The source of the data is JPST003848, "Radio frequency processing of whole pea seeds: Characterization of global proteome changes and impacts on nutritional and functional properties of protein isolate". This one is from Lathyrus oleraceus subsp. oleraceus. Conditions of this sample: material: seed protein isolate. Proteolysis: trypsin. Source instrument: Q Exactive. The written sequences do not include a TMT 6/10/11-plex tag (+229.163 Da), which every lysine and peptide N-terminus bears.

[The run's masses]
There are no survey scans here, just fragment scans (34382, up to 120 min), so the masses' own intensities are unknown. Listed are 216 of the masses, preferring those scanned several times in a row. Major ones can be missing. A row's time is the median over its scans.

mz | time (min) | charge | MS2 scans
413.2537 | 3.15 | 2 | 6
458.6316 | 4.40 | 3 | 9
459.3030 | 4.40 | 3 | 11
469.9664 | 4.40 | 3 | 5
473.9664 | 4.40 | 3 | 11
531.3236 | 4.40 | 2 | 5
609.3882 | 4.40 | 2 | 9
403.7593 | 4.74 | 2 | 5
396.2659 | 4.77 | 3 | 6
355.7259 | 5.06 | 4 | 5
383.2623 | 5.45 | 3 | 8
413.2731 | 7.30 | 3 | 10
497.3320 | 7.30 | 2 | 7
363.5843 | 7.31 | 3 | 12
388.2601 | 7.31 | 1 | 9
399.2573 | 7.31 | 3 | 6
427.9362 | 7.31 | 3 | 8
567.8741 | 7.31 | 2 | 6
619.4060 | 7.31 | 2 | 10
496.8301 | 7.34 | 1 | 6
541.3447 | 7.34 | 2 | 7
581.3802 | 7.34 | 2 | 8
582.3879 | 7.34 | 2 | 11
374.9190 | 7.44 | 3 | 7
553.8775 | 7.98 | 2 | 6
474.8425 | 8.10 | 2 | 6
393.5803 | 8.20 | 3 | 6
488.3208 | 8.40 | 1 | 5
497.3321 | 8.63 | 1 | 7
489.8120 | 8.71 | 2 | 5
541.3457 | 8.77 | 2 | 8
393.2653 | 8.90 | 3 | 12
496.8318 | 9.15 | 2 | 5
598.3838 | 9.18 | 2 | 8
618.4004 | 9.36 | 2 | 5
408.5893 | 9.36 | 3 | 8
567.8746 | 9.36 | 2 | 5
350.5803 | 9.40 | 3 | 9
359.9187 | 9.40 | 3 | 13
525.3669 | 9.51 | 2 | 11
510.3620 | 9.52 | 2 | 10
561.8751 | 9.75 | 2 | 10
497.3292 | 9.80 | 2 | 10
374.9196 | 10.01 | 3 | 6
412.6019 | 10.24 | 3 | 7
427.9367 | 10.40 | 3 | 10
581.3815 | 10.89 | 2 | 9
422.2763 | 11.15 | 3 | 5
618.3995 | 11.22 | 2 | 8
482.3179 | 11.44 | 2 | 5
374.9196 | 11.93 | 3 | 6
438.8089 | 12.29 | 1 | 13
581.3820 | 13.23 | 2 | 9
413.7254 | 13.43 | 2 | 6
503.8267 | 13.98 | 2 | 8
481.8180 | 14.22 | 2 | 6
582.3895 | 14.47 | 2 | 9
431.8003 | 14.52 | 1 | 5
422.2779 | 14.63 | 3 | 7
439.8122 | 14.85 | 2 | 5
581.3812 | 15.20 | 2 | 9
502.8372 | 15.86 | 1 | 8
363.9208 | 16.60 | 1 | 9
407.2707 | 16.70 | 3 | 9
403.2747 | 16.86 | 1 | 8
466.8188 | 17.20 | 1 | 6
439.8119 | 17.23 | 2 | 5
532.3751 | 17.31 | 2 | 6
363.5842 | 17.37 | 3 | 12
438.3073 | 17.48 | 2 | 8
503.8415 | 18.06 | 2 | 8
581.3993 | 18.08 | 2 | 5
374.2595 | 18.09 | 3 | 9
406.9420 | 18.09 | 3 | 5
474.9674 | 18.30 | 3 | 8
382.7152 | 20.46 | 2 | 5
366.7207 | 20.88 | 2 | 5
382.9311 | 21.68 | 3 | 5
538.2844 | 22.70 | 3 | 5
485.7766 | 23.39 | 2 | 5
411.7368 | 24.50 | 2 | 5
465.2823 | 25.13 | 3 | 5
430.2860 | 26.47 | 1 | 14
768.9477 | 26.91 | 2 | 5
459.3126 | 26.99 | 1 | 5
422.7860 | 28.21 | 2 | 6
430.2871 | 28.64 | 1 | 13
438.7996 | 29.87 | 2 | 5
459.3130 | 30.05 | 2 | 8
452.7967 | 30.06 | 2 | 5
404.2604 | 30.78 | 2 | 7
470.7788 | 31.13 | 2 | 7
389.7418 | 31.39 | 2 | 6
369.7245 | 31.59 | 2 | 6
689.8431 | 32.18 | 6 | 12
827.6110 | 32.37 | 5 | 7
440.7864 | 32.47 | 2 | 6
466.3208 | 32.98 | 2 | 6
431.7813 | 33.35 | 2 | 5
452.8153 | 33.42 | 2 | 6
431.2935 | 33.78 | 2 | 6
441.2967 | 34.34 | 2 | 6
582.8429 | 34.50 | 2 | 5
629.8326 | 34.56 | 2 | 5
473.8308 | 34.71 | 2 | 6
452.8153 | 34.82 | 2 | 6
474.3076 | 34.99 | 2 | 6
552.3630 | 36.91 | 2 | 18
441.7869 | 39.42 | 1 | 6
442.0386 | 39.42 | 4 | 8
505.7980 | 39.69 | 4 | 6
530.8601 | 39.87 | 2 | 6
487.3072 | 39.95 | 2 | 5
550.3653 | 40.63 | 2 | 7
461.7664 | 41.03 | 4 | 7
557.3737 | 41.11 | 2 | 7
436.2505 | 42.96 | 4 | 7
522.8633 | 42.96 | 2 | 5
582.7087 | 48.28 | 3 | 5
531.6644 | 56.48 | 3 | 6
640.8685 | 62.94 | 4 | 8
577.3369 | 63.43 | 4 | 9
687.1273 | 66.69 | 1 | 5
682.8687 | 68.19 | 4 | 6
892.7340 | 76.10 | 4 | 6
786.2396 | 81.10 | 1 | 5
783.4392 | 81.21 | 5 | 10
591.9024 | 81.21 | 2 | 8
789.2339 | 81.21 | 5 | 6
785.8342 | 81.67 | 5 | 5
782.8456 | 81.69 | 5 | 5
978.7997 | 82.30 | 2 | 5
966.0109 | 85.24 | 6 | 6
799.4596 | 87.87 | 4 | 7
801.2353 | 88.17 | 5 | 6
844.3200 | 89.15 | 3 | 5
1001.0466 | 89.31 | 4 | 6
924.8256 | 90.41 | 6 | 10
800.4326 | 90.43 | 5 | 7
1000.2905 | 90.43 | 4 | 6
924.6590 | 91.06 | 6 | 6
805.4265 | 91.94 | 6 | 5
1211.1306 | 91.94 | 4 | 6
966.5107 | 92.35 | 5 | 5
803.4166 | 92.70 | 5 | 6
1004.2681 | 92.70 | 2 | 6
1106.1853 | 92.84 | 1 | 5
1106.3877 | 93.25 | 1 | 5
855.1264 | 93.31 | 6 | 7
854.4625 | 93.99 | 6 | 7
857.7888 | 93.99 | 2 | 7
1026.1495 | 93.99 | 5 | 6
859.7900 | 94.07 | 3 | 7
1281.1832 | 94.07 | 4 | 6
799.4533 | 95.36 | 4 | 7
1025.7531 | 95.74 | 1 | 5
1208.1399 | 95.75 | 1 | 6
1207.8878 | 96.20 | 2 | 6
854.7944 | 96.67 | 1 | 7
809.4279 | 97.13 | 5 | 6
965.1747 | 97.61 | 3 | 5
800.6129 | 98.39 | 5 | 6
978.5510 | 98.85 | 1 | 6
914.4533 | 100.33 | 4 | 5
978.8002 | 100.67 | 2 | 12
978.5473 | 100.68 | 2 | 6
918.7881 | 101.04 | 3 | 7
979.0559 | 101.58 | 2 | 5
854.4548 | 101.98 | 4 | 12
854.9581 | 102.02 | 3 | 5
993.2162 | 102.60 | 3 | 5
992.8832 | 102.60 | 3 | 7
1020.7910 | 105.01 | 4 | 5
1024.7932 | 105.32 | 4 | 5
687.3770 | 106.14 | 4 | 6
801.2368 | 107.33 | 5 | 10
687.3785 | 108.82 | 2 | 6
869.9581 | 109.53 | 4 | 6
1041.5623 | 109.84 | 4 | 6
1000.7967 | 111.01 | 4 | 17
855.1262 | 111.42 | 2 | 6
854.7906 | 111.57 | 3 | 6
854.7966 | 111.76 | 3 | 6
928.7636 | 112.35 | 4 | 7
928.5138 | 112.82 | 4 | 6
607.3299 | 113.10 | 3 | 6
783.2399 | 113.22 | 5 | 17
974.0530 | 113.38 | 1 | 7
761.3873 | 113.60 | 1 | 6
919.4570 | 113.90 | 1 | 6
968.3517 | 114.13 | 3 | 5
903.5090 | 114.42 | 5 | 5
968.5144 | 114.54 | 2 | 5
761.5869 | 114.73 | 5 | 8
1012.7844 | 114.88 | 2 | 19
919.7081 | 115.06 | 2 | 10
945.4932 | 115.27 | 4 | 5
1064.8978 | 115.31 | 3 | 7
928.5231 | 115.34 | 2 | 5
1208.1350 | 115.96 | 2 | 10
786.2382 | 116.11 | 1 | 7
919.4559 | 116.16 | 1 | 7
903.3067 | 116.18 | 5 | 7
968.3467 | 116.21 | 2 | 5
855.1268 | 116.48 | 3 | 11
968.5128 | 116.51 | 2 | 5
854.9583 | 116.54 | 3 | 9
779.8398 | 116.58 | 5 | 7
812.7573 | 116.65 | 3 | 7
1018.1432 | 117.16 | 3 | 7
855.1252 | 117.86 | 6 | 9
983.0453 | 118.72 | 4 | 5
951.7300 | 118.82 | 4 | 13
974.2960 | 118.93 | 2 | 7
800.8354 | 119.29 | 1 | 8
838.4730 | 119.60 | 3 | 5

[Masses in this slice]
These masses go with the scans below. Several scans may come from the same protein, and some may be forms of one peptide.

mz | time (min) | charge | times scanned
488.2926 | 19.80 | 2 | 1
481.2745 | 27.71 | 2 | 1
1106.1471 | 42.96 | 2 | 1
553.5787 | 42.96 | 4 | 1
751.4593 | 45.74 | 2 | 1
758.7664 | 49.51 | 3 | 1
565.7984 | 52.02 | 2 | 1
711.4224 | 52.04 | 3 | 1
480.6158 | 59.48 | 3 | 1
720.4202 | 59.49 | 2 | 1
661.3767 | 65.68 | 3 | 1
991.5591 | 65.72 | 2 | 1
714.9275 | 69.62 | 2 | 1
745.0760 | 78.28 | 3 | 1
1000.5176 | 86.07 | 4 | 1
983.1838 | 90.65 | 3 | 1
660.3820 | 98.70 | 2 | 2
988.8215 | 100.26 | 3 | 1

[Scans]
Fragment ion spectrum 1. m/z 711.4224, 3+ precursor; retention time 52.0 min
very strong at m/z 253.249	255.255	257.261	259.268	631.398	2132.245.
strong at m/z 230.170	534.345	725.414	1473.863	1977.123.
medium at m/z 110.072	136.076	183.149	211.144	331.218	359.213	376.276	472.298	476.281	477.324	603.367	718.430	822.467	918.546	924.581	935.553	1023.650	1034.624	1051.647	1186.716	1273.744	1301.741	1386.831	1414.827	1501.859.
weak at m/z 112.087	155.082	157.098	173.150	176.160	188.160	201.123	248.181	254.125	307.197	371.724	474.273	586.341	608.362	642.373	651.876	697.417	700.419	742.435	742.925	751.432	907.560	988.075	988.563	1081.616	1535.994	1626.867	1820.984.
Peak assignments: y1 at 376.276, y2 at 477.324, y3 at 534.345, y4 at 631.398, y5 at 718.430, y7 at 918.546, y8 at 1081.616, b1 at 359.213, b2 at 472.298, b3 at 586.341, b4 at 742.435, b4²⁺ at 371.724, b7 at 1051.647, b9 at 1301.741, b10 at 1414.827, b11 at 1501.859, b11²⁺ at 751.432, y4-H2O²⁺ at 307.197, y5-H2O at 700.419, b4-NH3 at 725.414, b5-NH3 at 822.467, b6-NH3 at 935.553, b7-NH3 at 1034.624, b9-H2O²⁺ at 642.373, b11-NH3²⁺ at 742.925, a1 at 331.218, a7 at 1023.650, a9 at 1273.744, a10 at 1386.831, a11 at 1473.863, parent at 2132.245, imm. R-NH3 at 112.087, imm. Y at 136.076, tag ion at 230.170
Suggested sequence: ELNRPIVYSLSPGTK 0.99

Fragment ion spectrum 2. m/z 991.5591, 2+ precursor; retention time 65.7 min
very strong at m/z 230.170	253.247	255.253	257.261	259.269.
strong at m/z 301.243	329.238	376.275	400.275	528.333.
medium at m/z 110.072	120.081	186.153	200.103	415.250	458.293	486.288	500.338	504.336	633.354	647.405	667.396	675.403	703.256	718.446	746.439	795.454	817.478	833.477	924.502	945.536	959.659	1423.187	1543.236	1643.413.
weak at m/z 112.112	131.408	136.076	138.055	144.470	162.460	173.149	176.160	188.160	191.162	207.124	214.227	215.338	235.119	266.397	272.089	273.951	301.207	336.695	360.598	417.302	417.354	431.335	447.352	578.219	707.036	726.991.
Peak assignments: y1 at 376.275, y2 at 504.336, y3 at 667.396, y4 at 795.454, y5 at 924.502, b1 at 329.238, b2 at 400.275, b3 at 528.333, b4 at 675.403, b5 at 746.439, b6 at 817.478, b7 at 945.536, a1 at 301.243, a3 at 500.338, a4 at 647.405, a5 at 718.446, imm. F at 120.081, imm. Y at 136.076, tag ion at 230.170
Suggested sequence: VAQFAAQLEQYQK 0.99

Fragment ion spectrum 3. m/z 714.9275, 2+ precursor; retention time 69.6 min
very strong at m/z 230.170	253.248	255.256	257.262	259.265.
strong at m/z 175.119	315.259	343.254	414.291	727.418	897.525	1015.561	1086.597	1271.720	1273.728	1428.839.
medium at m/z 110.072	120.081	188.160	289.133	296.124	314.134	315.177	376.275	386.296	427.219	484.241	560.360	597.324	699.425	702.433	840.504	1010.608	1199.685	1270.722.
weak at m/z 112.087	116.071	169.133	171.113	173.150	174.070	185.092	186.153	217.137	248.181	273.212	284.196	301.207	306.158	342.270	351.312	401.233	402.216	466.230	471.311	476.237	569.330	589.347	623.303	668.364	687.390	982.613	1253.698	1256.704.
Peak assignments: y1 at 175.119, y2 at 306.158, y5 at 589.347, y6 at 702.433, y9 at 1015.561, y10 at 1086.597, b1 at 343.254, b2 at 414.291, b5 at 727.418, b6 at 840.504, b7 at 897.525, b8 at 1010.608, y2-NH3 at 289.133, y3-H2O at 401.233, y3-NH3 at 402.216, a1 at 315.259, a2 at 386.296, a5 at 699.425, a8 at 982.613, parent at 1428.839, int(LGI) at 284.196, int(PSE-H2O) at 296.124, int(PSE) at 314.134, int(PSEL) at 427.219, int(PSELG) at 484.241, int(PSELGI) at 597.324, imm. R-NH3 at 112.087, tag ion at 230.170
Suggested sequence: IAPSELGILMR 0.99

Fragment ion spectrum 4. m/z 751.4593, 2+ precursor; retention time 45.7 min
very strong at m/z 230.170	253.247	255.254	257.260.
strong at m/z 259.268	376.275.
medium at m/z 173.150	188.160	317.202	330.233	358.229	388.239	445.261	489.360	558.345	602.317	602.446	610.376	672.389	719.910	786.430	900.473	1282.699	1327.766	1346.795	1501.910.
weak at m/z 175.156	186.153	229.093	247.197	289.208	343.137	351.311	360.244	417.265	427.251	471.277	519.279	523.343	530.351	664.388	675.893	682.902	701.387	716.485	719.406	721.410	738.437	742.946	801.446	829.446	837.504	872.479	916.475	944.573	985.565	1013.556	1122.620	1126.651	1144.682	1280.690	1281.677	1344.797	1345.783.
Peak assignments: y1 at 376.275, y2 at 489.360, y3 at 602.446, y4 at 716.485, y6 at 944.573, y8 at 1144.682, b1 at 358.229, b2 at 445.261, b3 at 558.345, b4 at 672.389, b5 at 786.430, b6 at 900.473, b7 at 1013.556, b8 at 1126.651, b2-H2O at 427.251, a1 at 330.233, a2 at 417.265, a3 at 530.351, a6 at 872.479, a7 at 985.565, parent-NH3²⁺ at 742.946, parent at 1501.910, int(NNN) at 343.137, tag ion at 230.170
Suggested sequence: QSLNNNLLK 0.99

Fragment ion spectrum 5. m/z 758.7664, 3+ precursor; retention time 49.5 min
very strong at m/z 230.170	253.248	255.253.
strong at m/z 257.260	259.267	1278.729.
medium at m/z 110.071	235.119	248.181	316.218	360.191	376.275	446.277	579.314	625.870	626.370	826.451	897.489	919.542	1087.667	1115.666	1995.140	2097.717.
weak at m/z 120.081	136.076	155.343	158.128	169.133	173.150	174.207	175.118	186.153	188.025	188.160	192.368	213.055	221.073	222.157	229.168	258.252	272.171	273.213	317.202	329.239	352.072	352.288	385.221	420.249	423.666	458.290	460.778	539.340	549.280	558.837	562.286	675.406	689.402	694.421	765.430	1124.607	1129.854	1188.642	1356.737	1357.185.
Peak assignments: y1 at 376.275, y2 at 539.340, y3 at 626.370, y5 at 826.451, y6 at 897.489, b1 at 317.202, b3 at 562.286, b4 at 919.542, b6 at 1115.666, b7 at 1278.729, b8²⁺ at 689.402, a2 at 420.249, a6 at 1087.667, int(PVY) at 360.191, imm. Y at 136.076, tag ion at 230.170
Suggested sequence: SMNKPVYVAAESYK 0.99

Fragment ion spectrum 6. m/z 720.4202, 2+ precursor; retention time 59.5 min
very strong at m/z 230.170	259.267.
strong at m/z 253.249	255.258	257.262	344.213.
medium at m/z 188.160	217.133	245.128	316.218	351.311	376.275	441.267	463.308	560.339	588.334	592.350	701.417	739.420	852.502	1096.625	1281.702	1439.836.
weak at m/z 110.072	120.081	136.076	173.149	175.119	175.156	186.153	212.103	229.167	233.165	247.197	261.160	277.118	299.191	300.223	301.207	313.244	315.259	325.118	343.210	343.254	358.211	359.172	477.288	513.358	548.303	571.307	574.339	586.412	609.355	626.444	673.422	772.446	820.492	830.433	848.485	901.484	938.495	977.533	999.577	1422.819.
Peak assignments: y1 at 376.275, y2 at 463.308, y3 at 592.350, y4 at 739.420, y5 at 852.502, b3 at 588.334, b4 at 701.417, b5 at 848.485, b6 at 977.533, y3-H2O at 574.339, b3-NH3 at 571.307, a3 at 560.339, a4 at 673.422, a5 at 820.492, parent at 1439.836, imm. F at 120.081, tag ion at 230.170
Suggested sequence: DRSIFESK 0.99

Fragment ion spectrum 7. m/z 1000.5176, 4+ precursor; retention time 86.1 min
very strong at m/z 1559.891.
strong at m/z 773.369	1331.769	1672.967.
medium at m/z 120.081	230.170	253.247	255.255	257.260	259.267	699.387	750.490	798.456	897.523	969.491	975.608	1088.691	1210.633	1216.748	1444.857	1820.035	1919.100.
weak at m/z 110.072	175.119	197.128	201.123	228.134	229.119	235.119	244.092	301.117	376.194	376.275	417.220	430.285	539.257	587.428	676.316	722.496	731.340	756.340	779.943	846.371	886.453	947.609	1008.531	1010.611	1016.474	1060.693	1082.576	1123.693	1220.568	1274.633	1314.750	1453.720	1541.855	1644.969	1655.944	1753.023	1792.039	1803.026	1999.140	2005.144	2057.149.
Peak assignments: none
Suggested sequence: unknown

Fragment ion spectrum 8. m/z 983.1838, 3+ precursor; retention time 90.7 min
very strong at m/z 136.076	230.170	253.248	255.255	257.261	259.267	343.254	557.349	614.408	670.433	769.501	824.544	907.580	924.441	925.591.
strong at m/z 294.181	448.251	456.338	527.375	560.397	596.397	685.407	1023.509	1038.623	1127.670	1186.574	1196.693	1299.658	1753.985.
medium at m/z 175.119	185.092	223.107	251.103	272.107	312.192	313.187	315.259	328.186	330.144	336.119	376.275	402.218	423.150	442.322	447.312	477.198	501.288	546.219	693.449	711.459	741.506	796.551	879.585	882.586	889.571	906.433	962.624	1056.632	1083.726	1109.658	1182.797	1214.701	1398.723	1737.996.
Peak assignments: y1 at 175.119, y4 at 448.251, y8 at 924.441, y9 at 1023.509, y10 at 1186.574, y11 at 1299.658, y12 at 1398.723, b1 at 343.254, b2 at 456.338, b3 at 527.375, b4 at 614.408, b5 at 711.459, b6 at 824.544, b7 at 925.591, b8 at 1056.632, b9 at 1127.670, b10 at 1214.701, y8-H2O at 906.433, b4-H2O at 596.397, b5-H2O at 693.449, b7-H2O at 907.580, b8-H2O at 1038.623, b9-H2O at 1109.658, b10-H2O at 1196.693, a1 at 315.259, a6 at 796.551, int(SP) at 185.092, int(SY-CO) at 223.107, int(SY) at 251.103, int(PLT-H2O) at 294.181, int(PLT) at 312.192, int(DVL) at 328.186, int(YGD) at 336.119, int(SYGD) at 423.150, int(PSYE) at 477.198, imm. Y at 136.076, tag ion at 230.170
Suggested sequence: LIASPLTMASYGDVLYVPSYESVSR 0.99

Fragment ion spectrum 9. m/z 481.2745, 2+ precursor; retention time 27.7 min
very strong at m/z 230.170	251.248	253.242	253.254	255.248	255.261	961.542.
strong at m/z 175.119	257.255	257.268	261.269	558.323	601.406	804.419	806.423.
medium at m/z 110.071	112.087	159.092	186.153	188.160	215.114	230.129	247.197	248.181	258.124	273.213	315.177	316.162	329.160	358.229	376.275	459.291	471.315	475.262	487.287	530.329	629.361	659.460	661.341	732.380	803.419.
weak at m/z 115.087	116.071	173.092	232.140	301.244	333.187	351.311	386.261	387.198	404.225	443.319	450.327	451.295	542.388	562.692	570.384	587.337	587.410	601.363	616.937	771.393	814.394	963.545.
Peak assignments: y1 at 175.119, y2 at 232.140, y3 at 333.187, y4 at 404.225, y5 at 475.262, y6 at 661.341, b2 at 487.287, b3 at 558.323, b4 at 629.361, y2-NH3 at 215.114, y3-H2O at 315.177, y3-NH3 at 316.162, y4-NH3 at 387.198, a1 at 273.213, a2 at 459.291, a3 at 530.329, a4 at 601.363, parent at 961.542, imm. R-NH3 at 112.087, imm. W at 159.092, tag ion at 230.170
Suggested sequence: AWAATGR 0.99

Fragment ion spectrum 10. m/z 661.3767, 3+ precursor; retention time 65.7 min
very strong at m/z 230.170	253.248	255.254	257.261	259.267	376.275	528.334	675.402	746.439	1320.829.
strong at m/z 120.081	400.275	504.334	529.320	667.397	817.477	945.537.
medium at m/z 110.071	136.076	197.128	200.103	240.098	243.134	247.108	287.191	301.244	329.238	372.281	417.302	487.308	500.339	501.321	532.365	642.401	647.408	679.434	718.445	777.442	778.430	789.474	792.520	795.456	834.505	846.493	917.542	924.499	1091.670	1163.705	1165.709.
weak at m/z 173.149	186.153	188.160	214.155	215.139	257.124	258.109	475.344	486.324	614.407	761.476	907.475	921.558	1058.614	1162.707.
Same neutral mass as scan 2, in a different charge state and at about the same time. Recurring here: that scan's b5, b6, b7, y1, y2, y3, y4 and y5.
Peak assignments: y1 at 376.275, y2 at 504.334, y3 at 667.397, y4 at 795.456, y5 at 924.499, b1 at 329.238, b2 at 400.275, b3 at 528.334, b4 at 675.402, b5 at 746.439, b6 at 817.477, b7 at 945.537, b8 at 1058.614, y2-H2O at 486.324, y2-NH3 at 487.308, y4-H2O at 777.442, y4-NH3 at 778.430, y5-NH3 at 907.475, a1 at 301.244, a2 at 372.281, a3 at 500.339, a4 at 647.408, a5 at 718.445, a7 at 917.542, int(AQ) at 200.103, int(LE-CO) at 215.139, int(EQ-H2O) at 240.098, int(LE) at 243.134, int(EQ) at 258.109, imm. F at 120.081, imm. Y at 136.076, tag ion at 230.170
Suggested sequence: VAQFAAQLEQYQK 0.99
Probably mixed in: GLELFGVK, 2+, precursor 660.92. Ions: y2 at 475.344, b3 at 529.320, y3 at 532.365, b4 at 642.401, y4 at 679.434, b5 at 789.474, y5 at 792.520, b6 at 846.493, y6 at 921.558

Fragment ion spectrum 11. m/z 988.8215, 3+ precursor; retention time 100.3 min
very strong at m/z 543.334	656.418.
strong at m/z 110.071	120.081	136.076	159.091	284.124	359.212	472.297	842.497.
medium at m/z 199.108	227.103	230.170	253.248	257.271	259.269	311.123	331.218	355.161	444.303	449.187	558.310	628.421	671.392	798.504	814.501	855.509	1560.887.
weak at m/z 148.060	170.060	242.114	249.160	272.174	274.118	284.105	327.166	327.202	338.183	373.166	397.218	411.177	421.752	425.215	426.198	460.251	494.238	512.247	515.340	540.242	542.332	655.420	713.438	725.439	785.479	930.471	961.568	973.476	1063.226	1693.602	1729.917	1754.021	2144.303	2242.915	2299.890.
Peak assignments: y1 at 148.060, y2 at 311.123, b1 at 359.212, b2 at 472.297, b3 at 543.334, b4 at 656.418, b5 at 842.497, a1 at 331.218, a2 at 444.303, a3 at 515.340, a4 at 628.421, a5 at 814.501, int(PE-CO) at 199.108, int(PE) at 227.103, int(SW) at 274.118, int(PEG) at 284.124, int(SLH) at 338.183, int(PEGA) at 355.161, int(HSW) at 411.177, int(SSLH) at 425.215, int(PEGAA) at 426.198, int(PEGAAN) at 540.242, imm. H at 110.071, imm. F at 120.081, imm. Y at 136.076, imm. W at 159.091, tag ion at 230.170
Suggested sequence: EIALWFPEGAANWESSLHSWIYE 0.90

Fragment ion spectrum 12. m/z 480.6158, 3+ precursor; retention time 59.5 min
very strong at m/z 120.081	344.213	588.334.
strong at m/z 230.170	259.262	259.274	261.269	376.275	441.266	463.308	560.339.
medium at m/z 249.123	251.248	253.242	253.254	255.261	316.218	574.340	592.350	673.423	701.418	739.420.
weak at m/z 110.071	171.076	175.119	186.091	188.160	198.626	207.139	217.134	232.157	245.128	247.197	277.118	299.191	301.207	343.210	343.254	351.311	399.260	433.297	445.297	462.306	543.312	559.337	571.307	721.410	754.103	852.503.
Same neutral mass as scan 6, at another charge and at about the same time. Recurring here: that scan's b3, b4, y1, y2, y3, y4 and y5.
Peak assignments: y1 at 376.275, y2 at 463.308, y2²⁺ at 232.157, y3 at 592.350, y4 at 739.420, y5 at 852.503, b3 at 588.334, b4 at 701.418, y2-H2O at 445.297, y3-H2O at 574.340, y4-H2O at 721.410, b3-NH3 at 571.307, a3 at 560.339, a4 at 673.423, int(FE-CO) at 249.123, int(FE) at 277.118, imm. F at 120.081, tag ion at 230.170
Suggested sequence: DRSIFESK 0.98

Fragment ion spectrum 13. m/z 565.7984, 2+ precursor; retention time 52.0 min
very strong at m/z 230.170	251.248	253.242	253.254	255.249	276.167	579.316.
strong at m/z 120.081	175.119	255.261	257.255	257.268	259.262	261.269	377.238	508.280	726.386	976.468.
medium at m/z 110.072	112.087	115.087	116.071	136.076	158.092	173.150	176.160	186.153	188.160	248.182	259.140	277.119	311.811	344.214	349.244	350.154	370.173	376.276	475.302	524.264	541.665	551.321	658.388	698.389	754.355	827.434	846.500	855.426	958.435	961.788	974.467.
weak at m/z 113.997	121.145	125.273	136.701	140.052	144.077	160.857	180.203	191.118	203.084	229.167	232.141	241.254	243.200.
Peak assignments: y1 at 175.119, y2 at 276.167, y6 at 754.355, b1 at 377.238, b2 at 508.280, b3 at 579.316, b4 at 726.386, b5 at 855.426, y1-NH3 at 158.092, y2-NH3 at 259.140, a1 at 349.244, a3 at 551.321, a4 at 698.389, a5 at 827.434, int(MAF) at 350.154, imm. R-NH3 at 112.087, imm. F at 120.081, tag ion at 230.170
Suggested sequence: FMAFETR 0.99

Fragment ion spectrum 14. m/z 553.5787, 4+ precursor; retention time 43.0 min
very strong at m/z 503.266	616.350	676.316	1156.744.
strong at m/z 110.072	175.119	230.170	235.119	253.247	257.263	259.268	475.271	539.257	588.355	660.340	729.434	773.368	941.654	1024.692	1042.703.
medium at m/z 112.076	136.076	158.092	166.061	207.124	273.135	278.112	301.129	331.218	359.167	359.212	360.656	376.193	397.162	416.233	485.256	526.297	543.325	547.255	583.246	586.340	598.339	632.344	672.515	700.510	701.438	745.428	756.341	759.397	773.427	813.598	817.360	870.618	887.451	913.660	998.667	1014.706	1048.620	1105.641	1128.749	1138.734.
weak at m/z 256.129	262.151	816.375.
Peak assignments: y1 at 175.119, y5 at 543.325, y7 at 759.397, y8 at 887.451, b2 at 700.510, b3 at 813.598, b4 at 870.618, b5 at 941.654, b6 at 1042.703, b7 at 1156.744, y1-NH3 at 158.092, y5-NH3 at 526.297, b6-H2O at 1024.692, b7-H2O at 1138.734, a2 at 672.515, a5 at 913.660, a6 at 1014.706, a7 at 1128.749, int(PGT) at 256.129, tag ion at 230.170
Suggested sequence: KIIGATNPAQSEPGTIR 0.99

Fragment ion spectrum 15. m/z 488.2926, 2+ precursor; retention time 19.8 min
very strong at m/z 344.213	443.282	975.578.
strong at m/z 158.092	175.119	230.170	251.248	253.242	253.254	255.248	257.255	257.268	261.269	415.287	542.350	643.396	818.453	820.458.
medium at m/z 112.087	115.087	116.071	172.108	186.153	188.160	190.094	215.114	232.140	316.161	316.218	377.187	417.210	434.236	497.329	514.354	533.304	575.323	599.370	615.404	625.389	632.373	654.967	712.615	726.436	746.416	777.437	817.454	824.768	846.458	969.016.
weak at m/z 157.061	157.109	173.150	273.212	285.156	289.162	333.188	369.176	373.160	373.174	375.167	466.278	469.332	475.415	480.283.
Peak assignments: y1 at 175.119, y2 at 232.140, y3 at 333.188, y4 at 434.236, y5 at 533.304, y6 at 632.373, b1 at 344.213, b2 at 443.282, b3 at 542.350, b4 at 643.396, y1-H2O at 157.109, y1-NH3 at 158.092, y2-NH3 at 215.114, y3-NH3 at 316.161, y4-NH3 at 417.210, b4-H2O at 625.389, b5-H2O at 726.436, a1 at 316.218, a2 at 415.287, a3 at 514.354, a4 at 615.404, parent at 975.578, imm. R-NH3 at 112.087, tag ion at 230.170
Suggested sequence: NVVTTGR 0.99

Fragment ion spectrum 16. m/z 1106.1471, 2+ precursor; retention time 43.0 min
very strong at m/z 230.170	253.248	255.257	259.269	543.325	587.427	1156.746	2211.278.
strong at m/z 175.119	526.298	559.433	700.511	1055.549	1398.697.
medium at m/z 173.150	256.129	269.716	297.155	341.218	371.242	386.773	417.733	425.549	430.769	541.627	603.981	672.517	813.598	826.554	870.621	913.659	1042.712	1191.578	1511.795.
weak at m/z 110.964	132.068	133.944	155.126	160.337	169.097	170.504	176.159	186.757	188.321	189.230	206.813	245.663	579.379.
Same neutral mass as scan 14, in a different charge state and at about the same time. Recurring here: scan 14's b2, b3, b4, b6, b7, y1 and y5.
Peak assignments: y1 at 175.119, y5 at 543.325, y10 at 1055.549, y14 at 1398.697, y15 at 1511.795, b1 at 587.427, b2 at 700.511, b3 at 813.598, b4 at 870.621, b6 at 1042.712, b7 at 1156.746, y3-H2O at 371.242, y5-NH3 at 526.298, a1 at 559.433, a2 at 672.517, parent at 2211.278, int(PA) at 169.097, int(PGT) at 256.129, int(PAQ) at 297.155, tag ion at 230.170
Suggested sequence: KIIGATNPAQSEPGTIR 0.99

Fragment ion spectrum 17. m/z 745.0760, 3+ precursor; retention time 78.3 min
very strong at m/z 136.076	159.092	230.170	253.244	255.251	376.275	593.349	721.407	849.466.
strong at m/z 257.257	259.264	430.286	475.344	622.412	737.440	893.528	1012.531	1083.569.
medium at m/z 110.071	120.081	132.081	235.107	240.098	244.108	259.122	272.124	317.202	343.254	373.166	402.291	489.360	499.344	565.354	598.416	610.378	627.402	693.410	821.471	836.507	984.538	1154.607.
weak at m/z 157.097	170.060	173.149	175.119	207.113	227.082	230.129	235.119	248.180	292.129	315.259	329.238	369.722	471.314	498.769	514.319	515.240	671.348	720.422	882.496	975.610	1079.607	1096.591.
Peak assignments: y1 at 376.275, y2 at 475.344, y3 at 622.412, y4 at 737.440, y5 at 836.507, y6 at 893.528, y7 at 1079.607, b1 at 317.202, b2 at 430.286, b3 at 593.349, b4 at 721.407, b5 at 849.466, b6 at 1012.531, b7 at 1083.569, b8 at 1154.607, a2 at 402.291, a3 at 565.354, a4 at 693.410, a5 at 821.471, a6 at 984.538, int(GV) at 157.097, int(YA-CO) at 207.113, int(YA) at 235.107, int(WG) at 244.108, int(GVD) at 272.124, int(YQ) at 292.129, imm. F at 120.081, imm. Y at 136.076, imm. W at 159.092, tag ion at 230.170
Suggested sequence: SLYQQYAAWGVDFVK 0.99

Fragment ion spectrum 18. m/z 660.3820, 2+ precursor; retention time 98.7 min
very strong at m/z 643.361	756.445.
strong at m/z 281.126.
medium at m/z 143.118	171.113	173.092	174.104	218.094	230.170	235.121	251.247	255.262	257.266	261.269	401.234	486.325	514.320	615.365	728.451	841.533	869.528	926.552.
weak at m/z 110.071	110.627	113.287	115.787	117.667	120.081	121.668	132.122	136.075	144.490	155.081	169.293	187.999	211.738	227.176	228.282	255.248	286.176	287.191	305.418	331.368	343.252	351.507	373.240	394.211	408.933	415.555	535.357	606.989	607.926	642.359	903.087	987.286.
Peak assignments: none
Suggested sequence: none found

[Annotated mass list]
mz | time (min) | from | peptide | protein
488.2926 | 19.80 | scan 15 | NVVTTGR | NDPK1
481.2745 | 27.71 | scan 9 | AWAATGR | Alpha-galactosidase (A0A9D4WSZ9)
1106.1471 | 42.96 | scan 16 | KIIGATNPAQSEPGTIR | NDPK1
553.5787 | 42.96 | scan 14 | KIIGATNPAQSEPGTIR | NDPK1
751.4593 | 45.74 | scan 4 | QSLNNNLLK | Alpha-soluble NSF attachment protein (A0A9D4WW82)
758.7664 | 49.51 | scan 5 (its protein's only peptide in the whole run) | SMNKPVYVAAESYK | Translation initiation factor eIF2B subunit alpha (A0A9D4XJI3) (rests on one peptide)
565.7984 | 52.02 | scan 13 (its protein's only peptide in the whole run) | FMAFETR | EF-hand domain-containing protein (A0A9D4XMM2) (rests on one peptide)
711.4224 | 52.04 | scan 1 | ELNRPIVYSLSPGTK | Alpha-galactosidase (A0A9D4WSZ9)
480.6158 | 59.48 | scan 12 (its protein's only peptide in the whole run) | DRSIFESK | AAA+ ATPase domain-containing protein (A0A9D4Y7R8) (rests on one peptide)
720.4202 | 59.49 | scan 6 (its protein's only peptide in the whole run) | DRSIFESK | AAA+ ATPase domain-containing protein (A0A9D4Y7R8) (rests on one peptide)
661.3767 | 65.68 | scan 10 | VAQFAAQLEQYQK | Alpha-soluble NSF attachment protein (A0A9D4WW82)
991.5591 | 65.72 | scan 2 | VAQFAAQLEQYQK | Alpha-soluble NSF attachment protein (A0A9D4WW82)
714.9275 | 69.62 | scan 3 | IAPSELGILMR | Calcium-binding protein cml13 (A0A9D5B8R2)
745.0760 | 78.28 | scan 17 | SLYQQYAAWGVDFVK | Alpha-galactosidase (A0A9D4WSZ9)
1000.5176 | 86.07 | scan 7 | unlabelled | -
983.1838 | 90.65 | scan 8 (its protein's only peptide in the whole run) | LIASPLTMASYGDVLYVPSYESVSR | Complex III subunit II (A0A9D4VI25) (rests on one peptide)
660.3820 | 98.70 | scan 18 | unlabelled | -
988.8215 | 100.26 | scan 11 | EIALWFPEGAANWESSLHSWIYE | NDPK1

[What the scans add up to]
- Scans 1, 9 and 17: 3 peptides of Alpha-galactosidase (KIW84_052758, A0A9D4WSZ9). These scans cover residues 204-218, 241-255 and 560-566 of its 644 residues.
- Scans 2, 4 and 10: 2 peptides of Alpha-soluble NSF attachment protein (KIW84_053848, A0A9D4WW82). These scans cover residues 158-170 and 181-189 of its 289 residues.
- Scans 11, 14, 15 and 16: 3 peptides of Nucleoside diphosphate kinase 1 (NDPK1, P47922). These scans cover residues 80-103 and 127-149 of its 149 residues.